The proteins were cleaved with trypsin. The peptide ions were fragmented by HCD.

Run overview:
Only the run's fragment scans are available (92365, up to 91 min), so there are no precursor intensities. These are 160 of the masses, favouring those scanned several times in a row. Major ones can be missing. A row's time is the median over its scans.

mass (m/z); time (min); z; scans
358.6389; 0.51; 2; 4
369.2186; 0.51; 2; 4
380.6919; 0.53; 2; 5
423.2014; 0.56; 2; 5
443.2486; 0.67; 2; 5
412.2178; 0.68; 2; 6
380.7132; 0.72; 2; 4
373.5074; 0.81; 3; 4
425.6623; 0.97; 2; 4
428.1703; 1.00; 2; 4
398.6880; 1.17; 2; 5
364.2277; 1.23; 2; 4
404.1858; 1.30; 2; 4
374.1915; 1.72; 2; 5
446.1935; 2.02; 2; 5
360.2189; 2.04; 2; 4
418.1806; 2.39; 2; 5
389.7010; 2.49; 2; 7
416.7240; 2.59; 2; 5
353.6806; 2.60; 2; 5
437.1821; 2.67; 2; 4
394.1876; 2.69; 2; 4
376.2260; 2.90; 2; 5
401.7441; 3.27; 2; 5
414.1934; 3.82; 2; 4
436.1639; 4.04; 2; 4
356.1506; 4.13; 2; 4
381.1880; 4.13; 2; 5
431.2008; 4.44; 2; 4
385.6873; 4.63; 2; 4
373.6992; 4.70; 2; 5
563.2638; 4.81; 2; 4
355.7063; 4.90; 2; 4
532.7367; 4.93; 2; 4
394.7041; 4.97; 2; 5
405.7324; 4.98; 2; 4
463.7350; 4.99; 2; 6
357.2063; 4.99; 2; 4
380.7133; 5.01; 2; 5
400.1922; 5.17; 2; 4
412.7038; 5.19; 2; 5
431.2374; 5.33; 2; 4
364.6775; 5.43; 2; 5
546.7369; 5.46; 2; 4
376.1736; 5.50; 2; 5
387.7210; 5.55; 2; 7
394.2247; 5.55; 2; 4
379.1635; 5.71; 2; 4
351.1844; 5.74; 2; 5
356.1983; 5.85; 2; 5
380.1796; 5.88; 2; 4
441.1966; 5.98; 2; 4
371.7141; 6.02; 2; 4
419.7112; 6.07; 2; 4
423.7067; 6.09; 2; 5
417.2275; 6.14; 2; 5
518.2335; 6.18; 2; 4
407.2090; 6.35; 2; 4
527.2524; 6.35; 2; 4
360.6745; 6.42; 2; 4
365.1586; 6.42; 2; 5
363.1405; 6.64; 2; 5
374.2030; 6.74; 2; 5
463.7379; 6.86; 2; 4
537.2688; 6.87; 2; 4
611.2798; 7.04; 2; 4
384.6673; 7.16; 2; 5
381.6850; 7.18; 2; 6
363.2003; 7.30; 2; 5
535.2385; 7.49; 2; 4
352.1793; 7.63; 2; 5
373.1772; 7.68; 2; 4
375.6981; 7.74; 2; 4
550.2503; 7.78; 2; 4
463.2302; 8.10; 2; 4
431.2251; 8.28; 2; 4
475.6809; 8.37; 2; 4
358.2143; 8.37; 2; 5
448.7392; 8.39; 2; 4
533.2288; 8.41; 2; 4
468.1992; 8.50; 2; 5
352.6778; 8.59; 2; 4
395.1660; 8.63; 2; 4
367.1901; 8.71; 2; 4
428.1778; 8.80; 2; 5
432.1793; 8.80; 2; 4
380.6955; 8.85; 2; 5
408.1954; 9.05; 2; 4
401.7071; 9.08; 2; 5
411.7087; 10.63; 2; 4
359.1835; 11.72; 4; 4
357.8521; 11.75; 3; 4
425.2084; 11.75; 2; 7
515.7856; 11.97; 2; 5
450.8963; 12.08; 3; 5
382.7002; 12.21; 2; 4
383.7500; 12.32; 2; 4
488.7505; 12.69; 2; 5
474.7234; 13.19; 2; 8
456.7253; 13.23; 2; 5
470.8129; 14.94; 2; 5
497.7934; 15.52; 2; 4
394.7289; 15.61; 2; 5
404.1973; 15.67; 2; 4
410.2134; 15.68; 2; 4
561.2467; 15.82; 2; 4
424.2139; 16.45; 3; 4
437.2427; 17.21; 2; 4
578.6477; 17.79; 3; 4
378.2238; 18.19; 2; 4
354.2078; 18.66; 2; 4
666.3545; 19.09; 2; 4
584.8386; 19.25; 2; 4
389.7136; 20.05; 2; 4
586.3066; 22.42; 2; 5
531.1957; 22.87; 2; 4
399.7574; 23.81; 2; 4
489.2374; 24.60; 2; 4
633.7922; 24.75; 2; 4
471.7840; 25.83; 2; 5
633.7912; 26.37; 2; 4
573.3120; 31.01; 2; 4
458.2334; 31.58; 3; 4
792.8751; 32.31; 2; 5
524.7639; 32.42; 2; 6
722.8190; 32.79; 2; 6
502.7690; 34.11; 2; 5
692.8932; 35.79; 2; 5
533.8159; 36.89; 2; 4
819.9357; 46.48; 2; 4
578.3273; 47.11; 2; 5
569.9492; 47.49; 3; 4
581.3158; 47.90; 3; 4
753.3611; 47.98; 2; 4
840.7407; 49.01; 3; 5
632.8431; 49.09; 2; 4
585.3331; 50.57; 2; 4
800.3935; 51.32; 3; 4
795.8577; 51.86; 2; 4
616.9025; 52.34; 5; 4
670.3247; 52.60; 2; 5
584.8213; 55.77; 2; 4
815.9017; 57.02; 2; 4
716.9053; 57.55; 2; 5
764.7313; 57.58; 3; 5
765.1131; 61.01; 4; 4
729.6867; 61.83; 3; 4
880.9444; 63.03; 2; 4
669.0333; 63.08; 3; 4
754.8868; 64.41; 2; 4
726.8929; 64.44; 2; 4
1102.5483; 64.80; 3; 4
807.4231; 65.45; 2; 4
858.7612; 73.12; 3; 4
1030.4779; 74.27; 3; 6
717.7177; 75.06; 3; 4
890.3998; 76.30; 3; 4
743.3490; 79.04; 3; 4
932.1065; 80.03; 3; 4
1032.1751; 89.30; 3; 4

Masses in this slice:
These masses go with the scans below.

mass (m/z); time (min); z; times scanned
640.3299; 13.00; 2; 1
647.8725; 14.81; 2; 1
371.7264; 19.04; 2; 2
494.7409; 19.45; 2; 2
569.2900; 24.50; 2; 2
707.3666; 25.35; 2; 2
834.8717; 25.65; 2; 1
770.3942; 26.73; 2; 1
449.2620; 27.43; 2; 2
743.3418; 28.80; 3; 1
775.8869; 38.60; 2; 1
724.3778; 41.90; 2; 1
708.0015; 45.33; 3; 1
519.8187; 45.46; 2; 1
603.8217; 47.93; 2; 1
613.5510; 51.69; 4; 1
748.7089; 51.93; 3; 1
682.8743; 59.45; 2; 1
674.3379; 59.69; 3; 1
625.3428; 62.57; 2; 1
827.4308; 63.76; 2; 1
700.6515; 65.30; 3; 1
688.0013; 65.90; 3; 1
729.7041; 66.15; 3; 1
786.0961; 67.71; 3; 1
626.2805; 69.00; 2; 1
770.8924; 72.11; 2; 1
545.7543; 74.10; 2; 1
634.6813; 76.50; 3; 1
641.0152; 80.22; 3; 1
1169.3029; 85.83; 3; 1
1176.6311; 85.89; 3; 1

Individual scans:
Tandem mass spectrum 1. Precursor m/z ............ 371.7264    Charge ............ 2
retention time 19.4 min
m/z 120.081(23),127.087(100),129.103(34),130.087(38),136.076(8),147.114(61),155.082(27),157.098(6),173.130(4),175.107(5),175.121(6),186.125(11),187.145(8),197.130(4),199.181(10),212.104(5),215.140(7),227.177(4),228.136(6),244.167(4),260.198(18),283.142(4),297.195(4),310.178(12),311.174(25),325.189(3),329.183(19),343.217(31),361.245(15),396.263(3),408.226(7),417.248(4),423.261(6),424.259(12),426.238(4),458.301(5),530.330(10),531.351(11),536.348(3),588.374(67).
Leading candidate: GPGGITIK
Chance of being right: 99%
Also possible: none
Peak assignments: {"a2": 127.09, "y1-H2O": 129.10, "y1-NH3": 130.09, "y1": 147.11, "b2": 155.08, "int. IT-CO": 187.15, "int. IT-H2O": 197.13, "b3": 212.10, "int. IT": 215.14, "int. GGI": 228.14, "y2": 260.20, "int. PGGI": 325.19, "int. GGIT": 329.18, "y7++": 343.22, "y3": 361.25, "int. PGGIT": 426.24, "y5": 531.35, "y6": 588.37}

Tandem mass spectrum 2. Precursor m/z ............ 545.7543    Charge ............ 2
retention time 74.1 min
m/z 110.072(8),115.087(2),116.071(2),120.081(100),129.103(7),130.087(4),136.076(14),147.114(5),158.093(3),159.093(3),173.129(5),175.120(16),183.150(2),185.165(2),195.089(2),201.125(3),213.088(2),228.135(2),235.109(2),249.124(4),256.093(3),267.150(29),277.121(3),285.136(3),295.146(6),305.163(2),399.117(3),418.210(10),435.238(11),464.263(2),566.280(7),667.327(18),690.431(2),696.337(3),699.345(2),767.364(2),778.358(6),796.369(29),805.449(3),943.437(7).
Leading candidate: FFETMPYR
Chance of being right: 99%
Also possible: none
Peak assignments: {"F immonium": 120.08, "Y immonium": 136.08, "y1-NH3": 158.09, "y1": 175.12, "int. FE-CO": 249.12, "a2": 267.15, "int. FE": 277.12, "b2": 295.15, "y3-NH3": 418.21, "y3": 435.24, "y4": 566.28, "y5": 667.33, "y6-H2O": 778.36, "y6": 796.37, "y7": 943.44}

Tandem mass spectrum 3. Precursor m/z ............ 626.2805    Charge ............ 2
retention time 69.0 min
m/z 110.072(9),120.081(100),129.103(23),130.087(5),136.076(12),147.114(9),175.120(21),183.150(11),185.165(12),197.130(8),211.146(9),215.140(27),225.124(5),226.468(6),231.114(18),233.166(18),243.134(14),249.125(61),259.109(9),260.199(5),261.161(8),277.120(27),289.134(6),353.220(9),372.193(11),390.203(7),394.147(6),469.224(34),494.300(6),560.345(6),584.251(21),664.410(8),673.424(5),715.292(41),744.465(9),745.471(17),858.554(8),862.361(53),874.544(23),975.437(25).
Leading candidate: EFIFMDYMR
Chance of being right: 99%
Also possible: none
Peak assignments: {"F immonium": 120.08, "Y immonium": 136.08, "y1": 175.12, "int. FI-CO": 233.17, "a2": 249.13, "b2-H2O": 259.11, "int. FI": 261.16, "b2": 277.12, "y2-NH3": 289.13, "b3-H2O": 372.19, "b3": 390.20, "int. FMD": 394.15, "y3": 469.22, "y4": 584.25, "y5": 715.29, "y6": 862.36, "y7": 975.44}

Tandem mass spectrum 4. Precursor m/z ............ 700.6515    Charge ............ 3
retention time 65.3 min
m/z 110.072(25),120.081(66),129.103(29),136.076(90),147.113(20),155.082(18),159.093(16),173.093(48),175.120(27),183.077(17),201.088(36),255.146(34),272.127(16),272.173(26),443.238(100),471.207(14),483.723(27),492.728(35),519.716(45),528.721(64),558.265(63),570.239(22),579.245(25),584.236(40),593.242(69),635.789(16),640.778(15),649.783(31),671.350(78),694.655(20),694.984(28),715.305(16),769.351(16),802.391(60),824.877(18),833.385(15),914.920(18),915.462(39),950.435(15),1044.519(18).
Leading candidate: EAAYQIINDELMLDGNPR, carrying a calcium ion in place of two protons (+37.947 Da) at an undetermined site
Chance of being right: 90%
Also possible: none
Peak assignments: {"Y immonium": 136.08, "a2": 173.09, "y1": 175.12, "b2-H2O": 183.08, "b2": 201.09, "y2-NH3": 255.15, "b3": 272.13, "y2": 272.17, "y4": 443.24, "y5": 558.27, "y6": 671.35, "p-H2O+++": 694.66, "p-NH3+++": 694.98, "y13++": 769.35, "y7": 802.39, "y14-NH3++": 824.88, "y14++": 833.39, "y15++": 914.92, "y16++": 950.44, "y9": 1044.52}

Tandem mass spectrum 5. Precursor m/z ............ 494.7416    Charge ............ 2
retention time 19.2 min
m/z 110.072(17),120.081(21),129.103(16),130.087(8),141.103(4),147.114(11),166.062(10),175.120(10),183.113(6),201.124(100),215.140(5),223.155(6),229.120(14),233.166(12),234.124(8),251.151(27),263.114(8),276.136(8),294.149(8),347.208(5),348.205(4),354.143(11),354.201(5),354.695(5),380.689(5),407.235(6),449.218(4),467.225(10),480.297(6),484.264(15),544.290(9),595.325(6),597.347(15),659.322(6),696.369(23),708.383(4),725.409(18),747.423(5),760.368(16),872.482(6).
Leading candidate: DLTDHLM(ox)K
Chance of being right: 99%
Also possible: none
Peak assignments: {"H immonium": 110.07, "y1-H2O": 129.10, "y1-NH3": 130.09, "y1": 147.11, "a2": 201.12, "int. LT": 215.14, "int. HL-CO": 223.16, "b2": 229.12, "int. HL": 251.15, "y2": 294.15, "int. TDH": 354.14, "y6++": 380.69, "y3": 407.24, "int. LTDH": 467.23, "y4-CH4SO": 480.30, "y4": 544.29, "y5-CH4SO": 595.33, "y5": 659.32, "y6-CH4SO": 696.37, "y6": 760.37}
Another precursor seems to contribute: IFQIHTAR, 2+, precursor 493.28. Ions: y1 175.12, y3 347.21, y4 484.26, y5 597.35, y6 725.41, y7 872.48

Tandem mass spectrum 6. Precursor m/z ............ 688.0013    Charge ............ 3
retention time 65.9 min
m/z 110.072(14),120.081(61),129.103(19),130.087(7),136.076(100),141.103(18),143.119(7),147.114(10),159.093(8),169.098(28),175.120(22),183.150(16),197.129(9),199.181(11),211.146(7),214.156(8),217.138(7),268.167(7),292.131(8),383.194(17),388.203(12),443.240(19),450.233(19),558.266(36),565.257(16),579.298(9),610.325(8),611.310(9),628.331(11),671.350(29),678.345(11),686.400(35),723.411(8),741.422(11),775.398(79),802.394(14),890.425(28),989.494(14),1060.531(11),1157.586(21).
Compared with scan 4, this peptide measures about 37.95 Da lighter. The peaks in common include scan 4's y1, y4, y5, y6 and y7.
Leading candidate: EAAYQIINDELMLDGNPR
Chance of being right: 85%
Also possible: none
Peak assignments: {"Y immonium": 136.08, "y1": 175.12, "y4": 443.24, "y5": 558.27, "y6": 671.35, "y7": 802.39}
Another precursor seems to contribute: QISELGIYPAVDPLDSTSR, 3+, precursor 687.69. Ions: y4 450.23, y5 565.26, b6 628.33, y6 678.35, b7 741.42, y7 775.40, y8 890.43, y9 989.49, y10 1060.53, y11 1157.59

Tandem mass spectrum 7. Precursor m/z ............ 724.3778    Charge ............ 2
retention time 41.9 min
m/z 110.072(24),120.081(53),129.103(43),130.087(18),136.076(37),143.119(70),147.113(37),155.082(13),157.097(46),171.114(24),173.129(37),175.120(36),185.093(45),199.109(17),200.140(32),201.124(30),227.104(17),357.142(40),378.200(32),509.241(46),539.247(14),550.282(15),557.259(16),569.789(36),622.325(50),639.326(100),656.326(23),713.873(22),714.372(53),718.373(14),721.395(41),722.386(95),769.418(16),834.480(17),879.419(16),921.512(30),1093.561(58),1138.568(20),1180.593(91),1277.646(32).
Leading candidate: AVPSGDSLVIMGSSK
Chance of being right: 99%
Also possible: none
Peak assignments: {"y1-H2O": 129.10, "y1-NH3": 130.09, "a2": 143.12, "y1": 147.11, "int. PS-CO": 157.10, "b2": 171.11, "int. SL-CO": 173.13, "int. PS": 185.09, "int. SL": 201.12, "int. PSGD": 357.14, "y4": 378.20, "y5": 509.24, "int. PSGDSL": 557.26, "y6": 622.33, "y13++": 639.33, "y7": 721.40, "y8": 834.48, "y9": 921.51, "y11": 1093.56, "y12": 1180.59, "y13": 1277.65}

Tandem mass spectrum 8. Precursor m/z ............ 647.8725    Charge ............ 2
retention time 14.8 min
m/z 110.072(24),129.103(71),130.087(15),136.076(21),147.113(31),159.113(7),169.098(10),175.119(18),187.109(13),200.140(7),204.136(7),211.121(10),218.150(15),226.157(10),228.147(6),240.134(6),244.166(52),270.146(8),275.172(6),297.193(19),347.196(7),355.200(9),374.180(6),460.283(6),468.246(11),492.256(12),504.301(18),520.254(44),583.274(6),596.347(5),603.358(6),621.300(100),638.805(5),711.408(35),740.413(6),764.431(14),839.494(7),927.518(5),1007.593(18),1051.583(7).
Leading candidate: VSTPAKPAAVEPK
Chance of being right: 99%
Also possible: none
Peak assignments: {"y1-H2O": 129.10, "y1-NH3": 130.09, "y1": 147.11, "a2": 159.11, "b2-H2O": 169.10, "b2": 187.11, "y2-H2O": 226.16, "int. PAA": 240.13, "y2": 244.17, "b3-H2O": 270.15, "int. PAK": 297.19, "y3-H2O": 355.20, "int. PAAVE": 468.25, "y10++": 504.30, "y6-H2O": 596.35, "y7": 711.41, "y8": 839.49, "y10": 1007.59, "b11": 1051.58}

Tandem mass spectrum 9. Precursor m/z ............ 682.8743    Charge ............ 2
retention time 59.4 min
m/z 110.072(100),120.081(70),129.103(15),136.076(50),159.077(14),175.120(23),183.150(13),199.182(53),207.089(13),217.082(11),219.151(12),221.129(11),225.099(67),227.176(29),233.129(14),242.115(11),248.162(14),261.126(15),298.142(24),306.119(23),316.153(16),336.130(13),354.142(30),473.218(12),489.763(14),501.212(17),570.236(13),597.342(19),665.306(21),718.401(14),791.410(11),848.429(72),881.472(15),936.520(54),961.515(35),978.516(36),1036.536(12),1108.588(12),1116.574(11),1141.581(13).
Leading candidate: DSIIPLEPVPER
Chance of being right: 90%
Also possible: none
Peak assignments: {"y1": 175.12, "b3-H2O": 298.14, "b3": 316.15, "y5": 597.34, "y8": 936.52}

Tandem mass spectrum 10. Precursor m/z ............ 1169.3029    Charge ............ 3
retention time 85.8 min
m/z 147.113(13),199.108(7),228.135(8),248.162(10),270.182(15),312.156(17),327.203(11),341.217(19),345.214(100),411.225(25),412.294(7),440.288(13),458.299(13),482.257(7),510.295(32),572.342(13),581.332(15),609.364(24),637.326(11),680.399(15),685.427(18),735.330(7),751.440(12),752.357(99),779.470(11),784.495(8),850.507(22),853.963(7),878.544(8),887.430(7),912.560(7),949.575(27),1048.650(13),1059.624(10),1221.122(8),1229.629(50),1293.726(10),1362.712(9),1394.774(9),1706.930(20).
Leading candidate: VGLVAPVDVVVPPGNTGLDPSQTSFFQVLNIPTK
Chance of being right: 98%
Also possible: none
Peak assignments: {"y1": 147.11, "int. PT": 199.11, "int. QV": 228.14, "y2": 248.16, "b3": 270.18, "int. PVD": 312.16, "y3-H2O": 327.20, "y3": 345.21, "int. PVDV": 411.23, "a5": 412.29, "b5": 440.29, "y4": 458.30, "int. PVDVV": 510.30, "y5": 572.34, "int. PVDVVV": 609.36, "y6": 685.43, "b8": 751.44, "y7": 784.50, "b9": 850.51, "y15++": 853.96, "y8": 912.56, "b10": 949.58, "b11": 1048.65, "y9": 1059.62, "y23-NH3++": 1221.12, "y23++": 1229.63, "y11": 1293.73, "y12": 1394.77, "y15": 1706.93}

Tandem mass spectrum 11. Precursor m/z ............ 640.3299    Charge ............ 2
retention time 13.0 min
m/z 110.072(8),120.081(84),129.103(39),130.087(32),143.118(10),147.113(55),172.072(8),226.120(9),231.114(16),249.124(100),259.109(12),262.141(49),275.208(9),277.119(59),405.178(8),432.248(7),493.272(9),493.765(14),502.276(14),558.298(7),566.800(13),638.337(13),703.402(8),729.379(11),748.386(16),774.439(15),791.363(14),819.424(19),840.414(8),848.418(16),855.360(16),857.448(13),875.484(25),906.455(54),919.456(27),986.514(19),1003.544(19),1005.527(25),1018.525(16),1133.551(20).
Leading candidate: FEQTAKE(me)AVDK
Chance of being right: 60%
Also possible: FEQTAK(me)EAVDK, probability 30%
Localization is not certain.
Peak assignments (best match): {"F immonium": 120.08, "y1-H2O": 129.10, "y1-NH3": 130.09, "y1": 147.11, "a2": 249.12, "b2-H2O": 259.11, "y2": 262.14, "b2": 277.12, "b3": 405.18, "y4": 432.25, "y9-H2O++": 493.27, "y9-NH3++": 493.77, "y9++": 502.28, "y10++": 566.80, "y6": 703.40, "y7": 774.44, "b7": 848.42, "y8": 875.48, "b8": 919.46, "y9-NH3": 986.51, "y9": 1003.54, "b9": 1018.53, "b10": 1133.55}

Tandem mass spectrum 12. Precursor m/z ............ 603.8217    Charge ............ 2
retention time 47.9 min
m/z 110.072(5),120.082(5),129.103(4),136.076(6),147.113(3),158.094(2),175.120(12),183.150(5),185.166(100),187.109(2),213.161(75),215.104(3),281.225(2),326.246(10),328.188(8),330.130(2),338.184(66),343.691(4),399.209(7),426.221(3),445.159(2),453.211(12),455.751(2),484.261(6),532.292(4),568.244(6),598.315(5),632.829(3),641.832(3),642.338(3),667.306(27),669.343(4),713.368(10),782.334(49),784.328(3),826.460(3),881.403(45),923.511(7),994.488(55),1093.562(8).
Leading candidate: IVIVDVDDYR
Chance of being right: 99%
Also possible: none
Peak assignments: {"Y immonium": 136.08, "y1-NH3": 158.09, "y1": 175.12, "a2": 185.17, "int. VD-CO": 187.11, "b2": 213.16, "int. VD": 215.10, "b3": 326.25, "int. IVD": 328.19, "int. DVD": 330.13, "y2": 338.18, "int. DVDD": 445.16, "y3": 453.21, "y4": 568.24, "y5": 667.31, "y6": 782.33, "y7": 881.40, "y8": 994.49, "y9": 1093.56}

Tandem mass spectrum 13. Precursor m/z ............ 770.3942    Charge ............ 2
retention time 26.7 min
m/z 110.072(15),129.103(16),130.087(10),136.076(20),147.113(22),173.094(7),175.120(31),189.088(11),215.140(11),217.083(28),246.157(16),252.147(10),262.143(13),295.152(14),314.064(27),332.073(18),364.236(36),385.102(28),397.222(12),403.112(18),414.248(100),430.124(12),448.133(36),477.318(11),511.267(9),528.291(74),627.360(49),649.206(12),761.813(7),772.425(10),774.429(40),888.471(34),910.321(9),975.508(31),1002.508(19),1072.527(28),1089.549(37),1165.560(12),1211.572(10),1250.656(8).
Leading candidate: RLQGPGTYEYLDK
Chance of being right: 90%
Also possible: none
Peak assignments: {"y1-H2O": 129.10, "y1-NH3": 130.09, "Y immonium": 136.08, "y1": 147.11, "y2": 262.14, "b9": 1002.51, "b10": 1165.56}

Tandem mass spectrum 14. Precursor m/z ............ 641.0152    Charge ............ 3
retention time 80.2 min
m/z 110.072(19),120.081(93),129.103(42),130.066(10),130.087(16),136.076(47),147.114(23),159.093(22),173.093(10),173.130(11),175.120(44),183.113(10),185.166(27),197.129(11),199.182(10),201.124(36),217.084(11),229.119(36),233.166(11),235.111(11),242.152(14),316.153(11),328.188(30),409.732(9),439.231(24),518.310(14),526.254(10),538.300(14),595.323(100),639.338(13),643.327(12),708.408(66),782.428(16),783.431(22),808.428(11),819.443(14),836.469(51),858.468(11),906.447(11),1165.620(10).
Leading candidate: LDVLSDLSEIQLGVTYR
Chance of being right: 99%
Also possible: none
Peak assignments: {"Y immonium": 136.08, "y1": 175.12, "a2": 201.12, "int. SE": 217.08, "b2": 229.12, "int. IQ": 242.15, "int. LSD": 316.15, "b3": 328.19, "y7-H2O++": 409.73, "y3": 439.23, "y4": 538.30, "y5": 595.32, "b6": 643.33, "y6": 708.41, "y7-NH3": 819.44, "y7": 836.47, "y10": 1165.62}

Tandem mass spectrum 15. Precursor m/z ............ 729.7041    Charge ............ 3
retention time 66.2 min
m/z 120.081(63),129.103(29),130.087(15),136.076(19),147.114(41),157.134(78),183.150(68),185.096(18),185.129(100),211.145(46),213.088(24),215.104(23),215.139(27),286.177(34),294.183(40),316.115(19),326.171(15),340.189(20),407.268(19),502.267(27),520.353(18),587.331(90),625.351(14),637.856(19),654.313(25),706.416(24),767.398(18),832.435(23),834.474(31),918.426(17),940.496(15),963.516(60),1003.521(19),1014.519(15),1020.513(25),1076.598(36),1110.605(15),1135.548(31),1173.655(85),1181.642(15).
Leading candidate: VDEALGFMAAAGLTVDHPIMK isolated at M+1
Chance of being right: 90%
Also possible: none
Peak assignments: {"F immonium": 120.08, "y1-H2O": 129.10, "y1-NH3": 130.09, "y1": 147.11, "b2": 215.10, "y5": 625.35, "y8": 940.50, "b20++": 1020.51, "y10": 1110.61, "y11": 1181.64}

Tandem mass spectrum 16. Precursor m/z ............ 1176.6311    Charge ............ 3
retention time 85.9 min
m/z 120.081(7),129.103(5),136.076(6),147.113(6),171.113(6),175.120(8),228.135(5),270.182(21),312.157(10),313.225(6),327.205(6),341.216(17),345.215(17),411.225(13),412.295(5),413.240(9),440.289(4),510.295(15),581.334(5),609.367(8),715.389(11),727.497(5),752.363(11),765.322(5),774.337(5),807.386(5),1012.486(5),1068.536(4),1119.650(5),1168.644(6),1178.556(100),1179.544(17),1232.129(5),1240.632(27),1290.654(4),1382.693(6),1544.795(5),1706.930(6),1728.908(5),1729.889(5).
Leading candidate: unassigned

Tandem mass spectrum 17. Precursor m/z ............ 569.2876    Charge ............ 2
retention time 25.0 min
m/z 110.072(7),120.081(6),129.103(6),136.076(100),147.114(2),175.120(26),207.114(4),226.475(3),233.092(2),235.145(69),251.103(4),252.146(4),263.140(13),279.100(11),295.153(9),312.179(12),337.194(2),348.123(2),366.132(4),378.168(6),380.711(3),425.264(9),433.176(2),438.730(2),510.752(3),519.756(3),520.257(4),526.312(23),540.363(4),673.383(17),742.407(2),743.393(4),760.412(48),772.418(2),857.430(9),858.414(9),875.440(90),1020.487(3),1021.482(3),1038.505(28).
Leading candidate: VYDSFTIHR
Chance of being right: 99%
Also possible: none
Peak assignments: {"H immonium": 110.07, "F immonium": 120.08, "Y immonium": 136.08, "y1": 175.12, "a2": 235.15, "int. YD-CO": 251.10, "b2": 263.14, "int. YD": 279.10, "y2-NH3": 295.15, "y2": 312.18, "y5++": 337.19, "int. YDS-H2O": 348.12, "int. YDS": 366.13, "b3": 378.17, "y6++": 380.71, "y3": 425.26, "y8-H2O++": 510.75, "y8++": 519.76, "y8++ M+1": 520.26, "y4": 526.31, "y5": 673.38, "y6-H2O": 742.41, "y6-NH3": 743.39, "y6": 760.41, "y7-H2O": 857.43, "y7-NH3": 858.41, "y7": 875.44, "y8-H2O": 1020.49, "y8-NH3": 1021.48, "y8": 1038.51}

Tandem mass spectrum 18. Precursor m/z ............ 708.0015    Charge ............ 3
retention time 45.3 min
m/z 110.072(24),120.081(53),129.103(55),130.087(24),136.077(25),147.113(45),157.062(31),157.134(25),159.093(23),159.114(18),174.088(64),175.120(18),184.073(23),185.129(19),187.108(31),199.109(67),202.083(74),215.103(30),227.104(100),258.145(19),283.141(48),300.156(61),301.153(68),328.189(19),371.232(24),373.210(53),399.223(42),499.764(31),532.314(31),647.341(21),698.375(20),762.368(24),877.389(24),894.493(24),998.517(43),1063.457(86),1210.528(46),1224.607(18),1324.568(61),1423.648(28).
Leading candidate: NSVALDVVNFGEN(deam)DDGKAEK
Chance of being right: 98%
Also possible: none
Peak assignments: {"F immonium": 120.08, "y1-H2O": 129.10, "y1-NH3": 130.09, "y1": 147.11, "int. AL-CO": 157.13, "int. SV-CO": 159.11, "a2": 174.09, "b2-H2O": 184.07, "int. AL": 185.13, "int. SV": 187.11, "b2": 202.08, "int. DV": 215.10, "y2-H2O": 258.15, "b3-H2O": 283.14, "int. ALD": 300.16, "b3": 301.15, "int. LDV": 328.19, "int. SVAL": 371.23, "int. VALD": 399.22, "y5": 532.31, "y6": 647.34, "y7": 762.37, "y8": 877.39, "y10": 1063.46, "y11": 1210.53, "y12": 1324.57, "y13": 1423.65}

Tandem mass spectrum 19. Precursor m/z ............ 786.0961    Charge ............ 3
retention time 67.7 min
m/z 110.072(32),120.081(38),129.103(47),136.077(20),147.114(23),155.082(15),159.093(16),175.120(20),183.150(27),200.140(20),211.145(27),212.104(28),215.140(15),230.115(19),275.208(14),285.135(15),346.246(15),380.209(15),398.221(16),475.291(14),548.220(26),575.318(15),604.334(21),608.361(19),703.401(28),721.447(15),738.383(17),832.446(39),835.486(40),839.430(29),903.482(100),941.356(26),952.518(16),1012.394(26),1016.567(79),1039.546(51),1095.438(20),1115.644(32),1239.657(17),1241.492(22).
Leading candidate: HFLPIINPGGASISLTYIASER
Chance of being right: 99%
Also possible: none
Peak assignments: {"H immonium": 110.07, "F immonium": 120.08, "Y immonium": 136.08, "y1": 175.12, "int. PGG": 212.10, "b2": 285.14, "b3-H2O": 380.21, "b3": 398.22, "y5": 575.32, "b5": 608.36, "b6": 721.45, "y6": 738.38, "b7": 835.49, "y7": 839.43, "y8": 952.52, "y9": 1039.55, "y11": 1239.66}

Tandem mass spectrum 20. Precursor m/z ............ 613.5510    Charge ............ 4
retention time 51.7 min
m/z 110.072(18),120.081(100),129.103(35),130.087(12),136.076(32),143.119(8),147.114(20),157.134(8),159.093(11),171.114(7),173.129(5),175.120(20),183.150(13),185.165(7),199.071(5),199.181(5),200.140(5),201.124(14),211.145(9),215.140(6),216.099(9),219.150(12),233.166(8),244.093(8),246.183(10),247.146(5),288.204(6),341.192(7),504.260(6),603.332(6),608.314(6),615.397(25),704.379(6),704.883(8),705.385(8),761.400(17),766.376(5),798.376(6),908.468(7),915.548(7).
Leading candidate: NEDLEELRELGSGTFGTVYHGK
Chance of being right: 90%
Also possible: none
Peak assignments: {"H immonium": 110.07, "F immonium": 120.08, "y1-H2O": 129.10, "y1-NH3": 130.09, "Y immonium": 136.08, "int. LG-CO": 143.12, "y1": 147.11, "int. LG": 171.11, "int. TV-CO": 173.13, "int. TV": 201.12, "a2": 216.10, "b2": 244.09, "y3": 341.19, "y4": 504.26, "y5": 603.33, "y6": 704.38, "y7": 761.40, "y8": 908.47}

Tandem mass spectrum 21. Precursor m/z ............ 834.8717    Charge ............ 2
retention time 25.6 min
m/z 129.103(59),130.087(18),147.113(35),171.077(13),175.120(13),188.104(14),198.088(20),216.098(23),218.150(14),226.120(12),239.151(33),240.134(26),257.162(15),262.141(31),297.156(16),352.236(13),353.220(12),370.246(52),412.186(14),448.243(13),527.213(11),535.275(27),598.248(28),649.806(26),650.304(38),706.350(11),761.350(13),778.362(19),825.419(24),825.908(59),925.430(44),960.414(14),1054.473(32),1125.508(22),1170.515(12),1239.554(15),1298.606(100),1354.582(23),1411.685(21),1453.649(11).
Leading candidate: QSVDNAEFQDSSVDK
Chance of being right: 99%
Also possible: none
Peak assignments: {"y1-H2O": 129.10, "y1-NH3": 130.09, "y1": 147.11, "a2": 188.10, "b2-H2O": 198.09, "b2": 216.10, "y2": 262.14, "b3-H2O": 297.16, "b4-H2O": 412.19, "y4": 448.24, "b5-NH3": 527.21, "y5": 535.28, "b6-NH3": 598.25, "y6": 650.30, "y7": 778.36, "y8": 925.43, "y9": 1054.47, "y10": 1125.51, "y11": 1239.55, "y12": 1354.58, "y13": 1453.65}

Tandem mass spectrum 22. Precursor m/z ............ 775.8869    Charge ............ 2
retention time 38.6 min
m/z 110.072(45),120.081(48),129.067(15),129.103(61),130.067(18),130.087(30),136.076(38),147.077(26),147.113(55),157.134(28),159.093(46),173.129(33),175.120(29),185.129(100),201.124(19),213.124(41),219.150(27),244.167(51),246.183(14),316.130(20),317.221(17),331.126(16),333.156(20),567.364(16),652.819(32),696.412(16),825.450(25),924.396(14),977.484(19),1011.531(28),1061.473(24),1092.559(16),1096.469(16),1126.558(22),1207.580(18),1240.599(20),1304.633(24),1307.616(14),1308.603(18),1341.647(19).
Leading candidate: KLNREQSDM(ox)DAVK isolated at M+1
Chance of being right: 75%
Also possible: none
Peak assignments: {"y1-H2O": 129.10, "y1-NH3": 130.09, "y1": 147.11, "y2": 246.18, "y3": 317.22, "b11-CH4SO": 1240.60, "y11": 1308.60}

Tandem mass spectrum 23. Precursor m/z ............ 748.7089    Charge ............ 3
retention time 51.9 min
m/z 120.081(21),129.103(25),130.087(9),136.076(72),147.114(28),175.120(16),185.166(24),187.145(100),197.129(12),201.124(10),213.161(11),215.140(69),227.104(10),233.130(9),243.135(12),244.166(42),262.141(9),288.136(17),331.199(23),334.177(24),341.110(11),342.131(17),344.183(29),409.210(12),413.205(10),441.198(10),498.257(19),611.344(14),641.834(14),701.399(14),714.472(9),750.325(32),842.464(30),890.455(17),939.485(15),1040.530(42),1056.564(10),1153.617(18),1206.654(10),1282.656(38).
Leading candidate: LGYMPYNAQSEEFGIAGLKR
Chance of being right: 90%
Also possible: none
Peak assignments: {"F immonium": 120.08, "Y immonium": 136.08, "y1": 175.12, "b3": 334.18, "y7": 714.47, "y16++": 890.46, "y11": 1206.65}
Another precursor seems to contribute: TLEITNDVLSTYK, 2+, precursor 748.90. Ions: y1 147.11, b2 215.14, b3 344.18, y4 498.26, y5 611.34, y8 939.49, y9 1040.53, y10 1153.62, y11 1282.66

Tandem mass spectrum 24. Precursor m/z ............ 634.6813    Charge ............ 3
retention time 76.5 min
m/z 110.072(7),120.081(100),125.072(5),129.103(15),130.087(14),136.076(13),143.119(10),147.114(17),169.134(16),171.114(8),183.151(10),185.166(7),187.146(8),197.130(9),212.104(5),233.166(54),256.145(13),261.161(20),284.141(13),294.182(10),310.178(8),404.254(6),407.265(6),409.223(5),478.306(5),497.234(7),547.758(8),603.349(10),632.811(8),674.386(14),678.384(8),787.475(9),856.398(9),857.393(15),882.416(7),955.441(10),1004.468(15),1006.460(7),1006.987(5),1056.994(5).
Leading candidate: GGPISYADLIQLAAQSAVK
Chance of being right: 90%
Also possible: none
Peak assignments: {"y1-H2O": 129.10, "y1-NH3": 130.09, "Y immonium": 136.08, "y1": 147.11, "b3": 212.10, "y4": 404.25, "y6": 603.35, "y7": 674.39, "y8": 787.48}

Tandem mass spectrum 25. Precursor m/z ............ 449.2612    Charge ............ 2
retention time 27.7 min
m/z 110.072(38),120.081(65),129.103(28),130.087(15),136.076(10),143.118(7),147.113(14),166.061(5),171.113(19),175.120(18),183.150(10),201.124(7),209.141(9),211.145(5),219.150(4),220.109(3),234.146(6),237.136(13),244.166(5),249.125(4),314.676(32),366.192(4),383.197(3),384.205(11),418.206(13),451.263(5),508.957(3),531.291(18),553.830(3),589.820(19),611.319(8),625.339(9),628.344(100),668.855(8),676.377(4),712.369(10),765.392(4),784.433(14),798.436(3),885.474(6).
Leading candidate: LGVPLNER
Chance of being right: 99%
Also possible: none
Peak assignments: {"a2": 143.12, "b2": 171.11, "y1": 175.12, "int. PL-CO": 183.15, "int. PL": 211.15, "y5++": 314.68, "y7-NH3++": 384.21, "y3": 418.21, "y4": 531.29, "y5-NH3": 611.32, "y5": 628.34, "y7": 784.43}

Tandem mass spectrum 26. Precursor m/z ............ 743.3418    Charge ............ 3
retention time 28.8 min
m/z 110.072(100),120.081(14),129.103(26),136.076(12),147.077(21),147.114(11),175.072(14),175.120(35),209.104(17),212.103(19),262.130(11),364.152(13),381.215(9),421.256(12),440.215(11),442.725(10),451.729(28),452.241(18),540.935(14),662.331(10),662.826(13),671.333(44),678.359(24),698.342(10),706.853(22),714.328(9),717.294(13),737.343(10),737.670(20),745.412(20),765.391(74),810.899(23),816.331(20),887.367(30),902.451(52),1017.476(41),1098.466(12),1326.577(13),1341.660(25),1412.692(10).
Leading candidate: SSGDNFHAAPNIDHSQEFVR
Chance of being right: 99%
Also possible: none
Peak assignments: {"H immonium": 110.07, "F immonium": 120.08, "a2": 147.08, "b2": 175.07, "y1": 175.12, "int. HA": 209.10, "int. PN": 212.10, "y3": 421.26, "int. PNID": 440.22, "y7-H2O++": 442.73, "y7++": 451.73, "y11-H2O++": 662.33, "y11-NH3++": 662.83, "y11++": 671.33, "y5": 678.36, "y12-NH3++": 698.34, "y12++": 706.85, "p-H2O+++": 737.34, "p-NH3+++": 737.67, "y6": 765.39, "y14++": 810.90, "b8": 816.33, "b9": 887.37, "y7": 902.45, "y8": 1017.48, "b11": 1098.47, "b13": 1326.58, "y11": 1341.66, "y12": 1412.69}

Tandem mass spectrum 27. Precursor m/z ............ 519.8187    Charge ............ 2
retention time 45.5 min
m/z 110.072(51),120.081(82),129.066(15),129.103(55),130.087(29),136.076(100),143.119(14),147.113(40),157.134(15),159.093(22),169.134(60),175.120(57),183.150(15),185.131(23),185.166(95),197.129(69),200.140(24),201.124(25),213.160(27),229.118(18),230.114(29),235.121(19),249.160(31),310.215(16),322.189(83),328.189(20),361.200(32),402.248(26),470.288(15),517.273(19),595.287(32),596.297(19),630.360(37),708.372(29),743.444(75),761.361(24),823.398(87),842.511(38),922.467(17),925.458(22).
Leading candidate: VPVLLDGGIR
Chance of being right: 99%
Also possible: none
Peak assignments: {"a2": 169.13, "y1": 175.12, "b2": 197.13, "int. PVL": 310.22, "y4": 402.25, "y9++": 470.29, "y5": 517.27, "y6": 630.36, "y7": 743.44, "y8": 842.51}
Another precursor seems to contribute: IVDLSADFR, 2+, precursor 518.28. Ions: b2 213.16, y2 322.19, b3 328.19, y5 595.29, y6 708.37, y7 823.40, y8 922.47

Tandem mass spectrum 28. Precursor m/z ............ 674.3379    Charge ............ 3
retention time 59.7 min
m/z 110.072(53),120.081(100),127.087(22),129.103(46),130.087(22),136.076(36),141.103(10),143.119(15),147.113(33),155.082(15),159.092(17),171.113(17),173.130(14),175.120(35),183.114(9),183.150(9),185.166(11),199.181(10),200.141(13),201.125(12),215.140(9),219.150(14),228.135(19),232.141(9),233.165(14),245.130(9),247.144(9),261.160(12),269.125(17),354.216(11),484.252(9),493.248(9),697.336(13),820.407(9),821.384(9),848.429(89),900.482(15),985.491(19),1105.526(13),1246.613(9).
Leading candidate: GPNLFVFNFHPVNAYER
Chance of being right: 99%
Also possible: none
Peak assignments: {"H immonium": 110.07, "F immonium": 120.08, "a2": 127.09, "Y immonium": 136.08, "b2": 155.08, "y1": 175.12, "int. NL-CO": 200.14, "int. FV-CO": 219.15, "int. NL": 228.14, "int. LF-CO": 233.17, "int. FV": 247.14, "int. LF": 261.16, "b3": 269.13, "y8++": 493.25, "y11++": 697.34, "y13++": 820.41, "y7": 848.43, "y8": 985.49}

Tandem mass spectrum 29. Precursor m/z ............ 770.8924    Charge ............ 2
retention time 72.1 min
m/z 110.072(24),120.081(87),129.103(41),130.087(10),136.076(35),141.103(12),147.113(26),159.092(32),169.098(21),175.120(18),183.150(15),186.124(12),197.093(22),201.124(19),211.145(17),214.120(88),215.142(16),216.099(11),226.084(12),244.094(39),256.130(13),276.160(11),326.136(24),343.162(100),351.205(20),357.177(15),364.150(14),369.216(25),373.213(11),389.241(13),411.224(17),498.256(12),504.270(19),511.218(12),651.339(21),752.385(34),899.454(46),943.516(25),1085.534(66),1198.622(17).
Leading candidate: VNEIWFTFDLEK
Chance of being right: 90%
Also possible: none
Peak assignments: {"F immonium": 120.08, "y1-H2O": 129.10, "y1-NH3": 130.09, "y1": 147.11, "W immonium": 159.09, "a2": 186.12, "b2-NH3": 197.09, "b2": 214.12, "int. NE-CO": 216.10, "int. NE-H2O": 226.08, "int. NE": 244.09, "y2": 276.16, "b3-NH3": 326.14, "b3": 343.16, "int. NEI": 357.18, "int. TFD": 364.15, "y3": 389.24, "y4": 504.27, "int. FTFD": 511.22, "y5": 651.34, "y6": 752.39, "y7": 899.45, "y8": 1085.53, "y9": 1198.62}

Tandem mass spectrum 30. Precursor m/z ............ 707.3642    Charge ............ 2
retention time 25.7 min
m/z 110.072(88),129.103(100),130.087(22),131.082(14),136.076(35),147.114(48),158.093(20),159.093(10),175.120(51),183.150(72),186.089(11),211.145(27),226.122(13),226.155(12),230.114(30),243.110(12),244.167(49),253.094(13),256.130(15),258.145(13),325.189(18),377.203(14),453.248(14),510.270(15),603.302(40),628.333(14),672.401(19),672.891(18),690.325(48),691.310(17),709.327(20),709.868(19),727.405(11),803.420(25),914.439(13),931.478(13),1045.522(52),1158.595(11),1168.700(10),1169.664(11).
Leading candidate: SAPINQISPETEK
Chance of being right: 99%
Also possible: none
Peak assignments: {"y1-H2O": 129.10, "y1-NH3": 130.09, "a2": 131.08, "y1": 147.11, "b3": 256.13, "y2-H2O": 258.15, "int. PIN": 325.19, "y3": 377.20, "int. PINQ": 453.25, "y5": 603.30, "y11++": 628.33, "y7": 803.42, "y8": 931.48, "y9": 1045.52}

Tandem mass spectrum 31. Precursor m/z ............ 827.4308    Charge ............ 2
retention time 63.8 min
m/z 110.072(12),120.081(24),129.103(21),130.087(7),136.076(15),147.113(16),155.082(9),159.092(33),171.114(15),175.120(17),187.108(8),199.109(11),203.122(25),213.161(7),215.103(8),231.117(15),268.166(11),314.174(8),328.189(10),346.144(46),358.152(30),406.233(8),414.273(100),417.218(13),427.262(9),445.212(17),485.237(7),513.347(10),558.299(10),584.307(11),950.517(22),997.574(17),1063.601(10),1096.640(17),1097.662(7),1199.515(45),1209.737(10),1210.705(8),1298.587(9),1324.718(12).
Leading candidate: TPMGGFLGSLSSLSATK
Chance of being right: 90%
Also possible: none
Peak assignments: {"F immonium": 120.08, "y1-H2O": 129.10, "y1-NH3": 130.09, "y1": 147.11, "a2": 171.11, "b2": 199.11, "y4": 406.23, "y10": 950.52, "y11": 1063.60, "y14": 1324.72}

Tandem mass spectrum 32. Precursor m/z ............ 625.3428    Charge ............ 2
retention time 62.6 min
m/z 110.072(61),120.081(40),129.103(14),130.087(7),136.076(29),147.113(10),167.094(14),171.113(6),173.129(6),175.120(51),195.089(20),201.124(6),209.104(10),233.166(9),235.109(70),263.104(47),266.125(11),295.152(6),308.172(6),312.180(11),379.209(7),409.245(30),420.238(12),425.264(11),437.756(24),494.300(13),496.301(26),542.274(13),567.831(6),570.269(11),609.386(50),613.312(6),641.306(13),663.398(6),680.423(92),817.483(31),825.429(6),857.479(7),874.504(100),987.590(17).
Leading candidate: DFIGHALALHR
Chance of being right: 99%
Also possible: none
Peak assignments: {"H immonium": 110.07, "F immonium": 120.08, "int. GH-CO": 167.09, "int. IG": 171.11, "y1": 175.12, "int. GH": 195.09, "int. HA": 209.10, "a2": 235.11, "b2": 263.10, "int. GHA": 266.13, "y2-NH3": 295.15, "int. IGH": 308.17, "y2": 312.18, "int. IGHA": 379.21, "y7++": 409.25, "y3": 425.26, "y8++": 437.76, "y9++": 494.30, "y4": 496.30, "a5": 542.27, "y10++": 567.83, "b5": 570.27, "y5": 609.39, "a6": 613.31, "b6": 641.31, "y6-NH3": 663.40, "y6": 680.42, "y7": 817.48, "b8": 825.43, "y8-NH3": 857.48, "y8": 874.50, "y9": 987.59}

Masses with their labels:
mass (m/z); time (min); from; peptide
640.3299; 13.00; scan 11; FEQTAKE(me)AVDK (site uncertain)
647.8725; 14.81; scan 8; VSTPAKPAAVEPK
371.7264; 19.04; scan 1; GPGGITIK
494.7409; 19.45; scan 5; DLTDHLM(ox)K
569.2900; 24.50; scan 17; VYDSFTIHR
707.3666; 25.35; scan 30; SAPINQISPETEK
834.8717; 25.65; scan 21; QSVDNAEFQDSSVDK
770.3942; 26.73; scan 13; RLQGPGTYEYLDK
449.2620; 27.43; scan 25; LGVPLNER
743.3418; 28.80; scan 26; SSGDNFHAAPNIDHSQEFVR
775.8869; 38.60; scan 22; KLNREQSDM(ox)DAVK isolated at M+1 (uncertain)
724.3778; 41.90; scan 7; AVPSGDSLVIMGSSK
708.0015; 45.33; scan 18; NSVALDVVNFGEN(deam)DDGKAEK
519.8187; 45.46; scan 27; VPVLLDGGIR
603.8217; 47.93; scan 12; IVIVDVDDYR
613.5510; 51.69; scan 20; NEDLEELRELGSGTFGTVYHGK
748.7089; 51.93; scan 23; LGYMPYNAQSEEFGIAGLKR
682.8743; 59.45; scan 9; DSIIPLEPVPER
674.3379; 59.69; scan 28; GPNLFVFNFHPVNAYER
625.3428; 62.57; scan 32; DFIGHALALHR
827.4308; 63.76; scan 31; TPMGGFLGSLSSLSATK
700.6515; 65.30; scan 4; EAAYQIINDELMLDGNPR, carrying a calcium ion in place of two protons (+37.947 Da) at an undetermined site
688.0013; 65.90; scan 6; EAAYQIINDELMLDGNPR
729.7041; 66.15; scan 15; VDEALGFMAAAGLTVDHPIMK isolated at M+1
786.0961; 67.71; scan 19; HFLPIINPGGASISLTYIASER
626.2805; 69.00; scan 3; EFIFMDYMR
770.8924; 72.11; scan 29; VNEIWFTFDLEK
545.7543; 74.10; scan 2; FFETMPYR
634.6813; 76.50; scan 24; GGPISYADLIQLAAQSAVK
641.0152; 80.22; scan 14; LDVLSDLSEIQLGVTYR
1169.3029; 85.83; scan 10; VGLVAPVDVVVPPGNTGLDPSQTSFFQVLNIPTK
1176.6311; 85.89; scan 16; unknown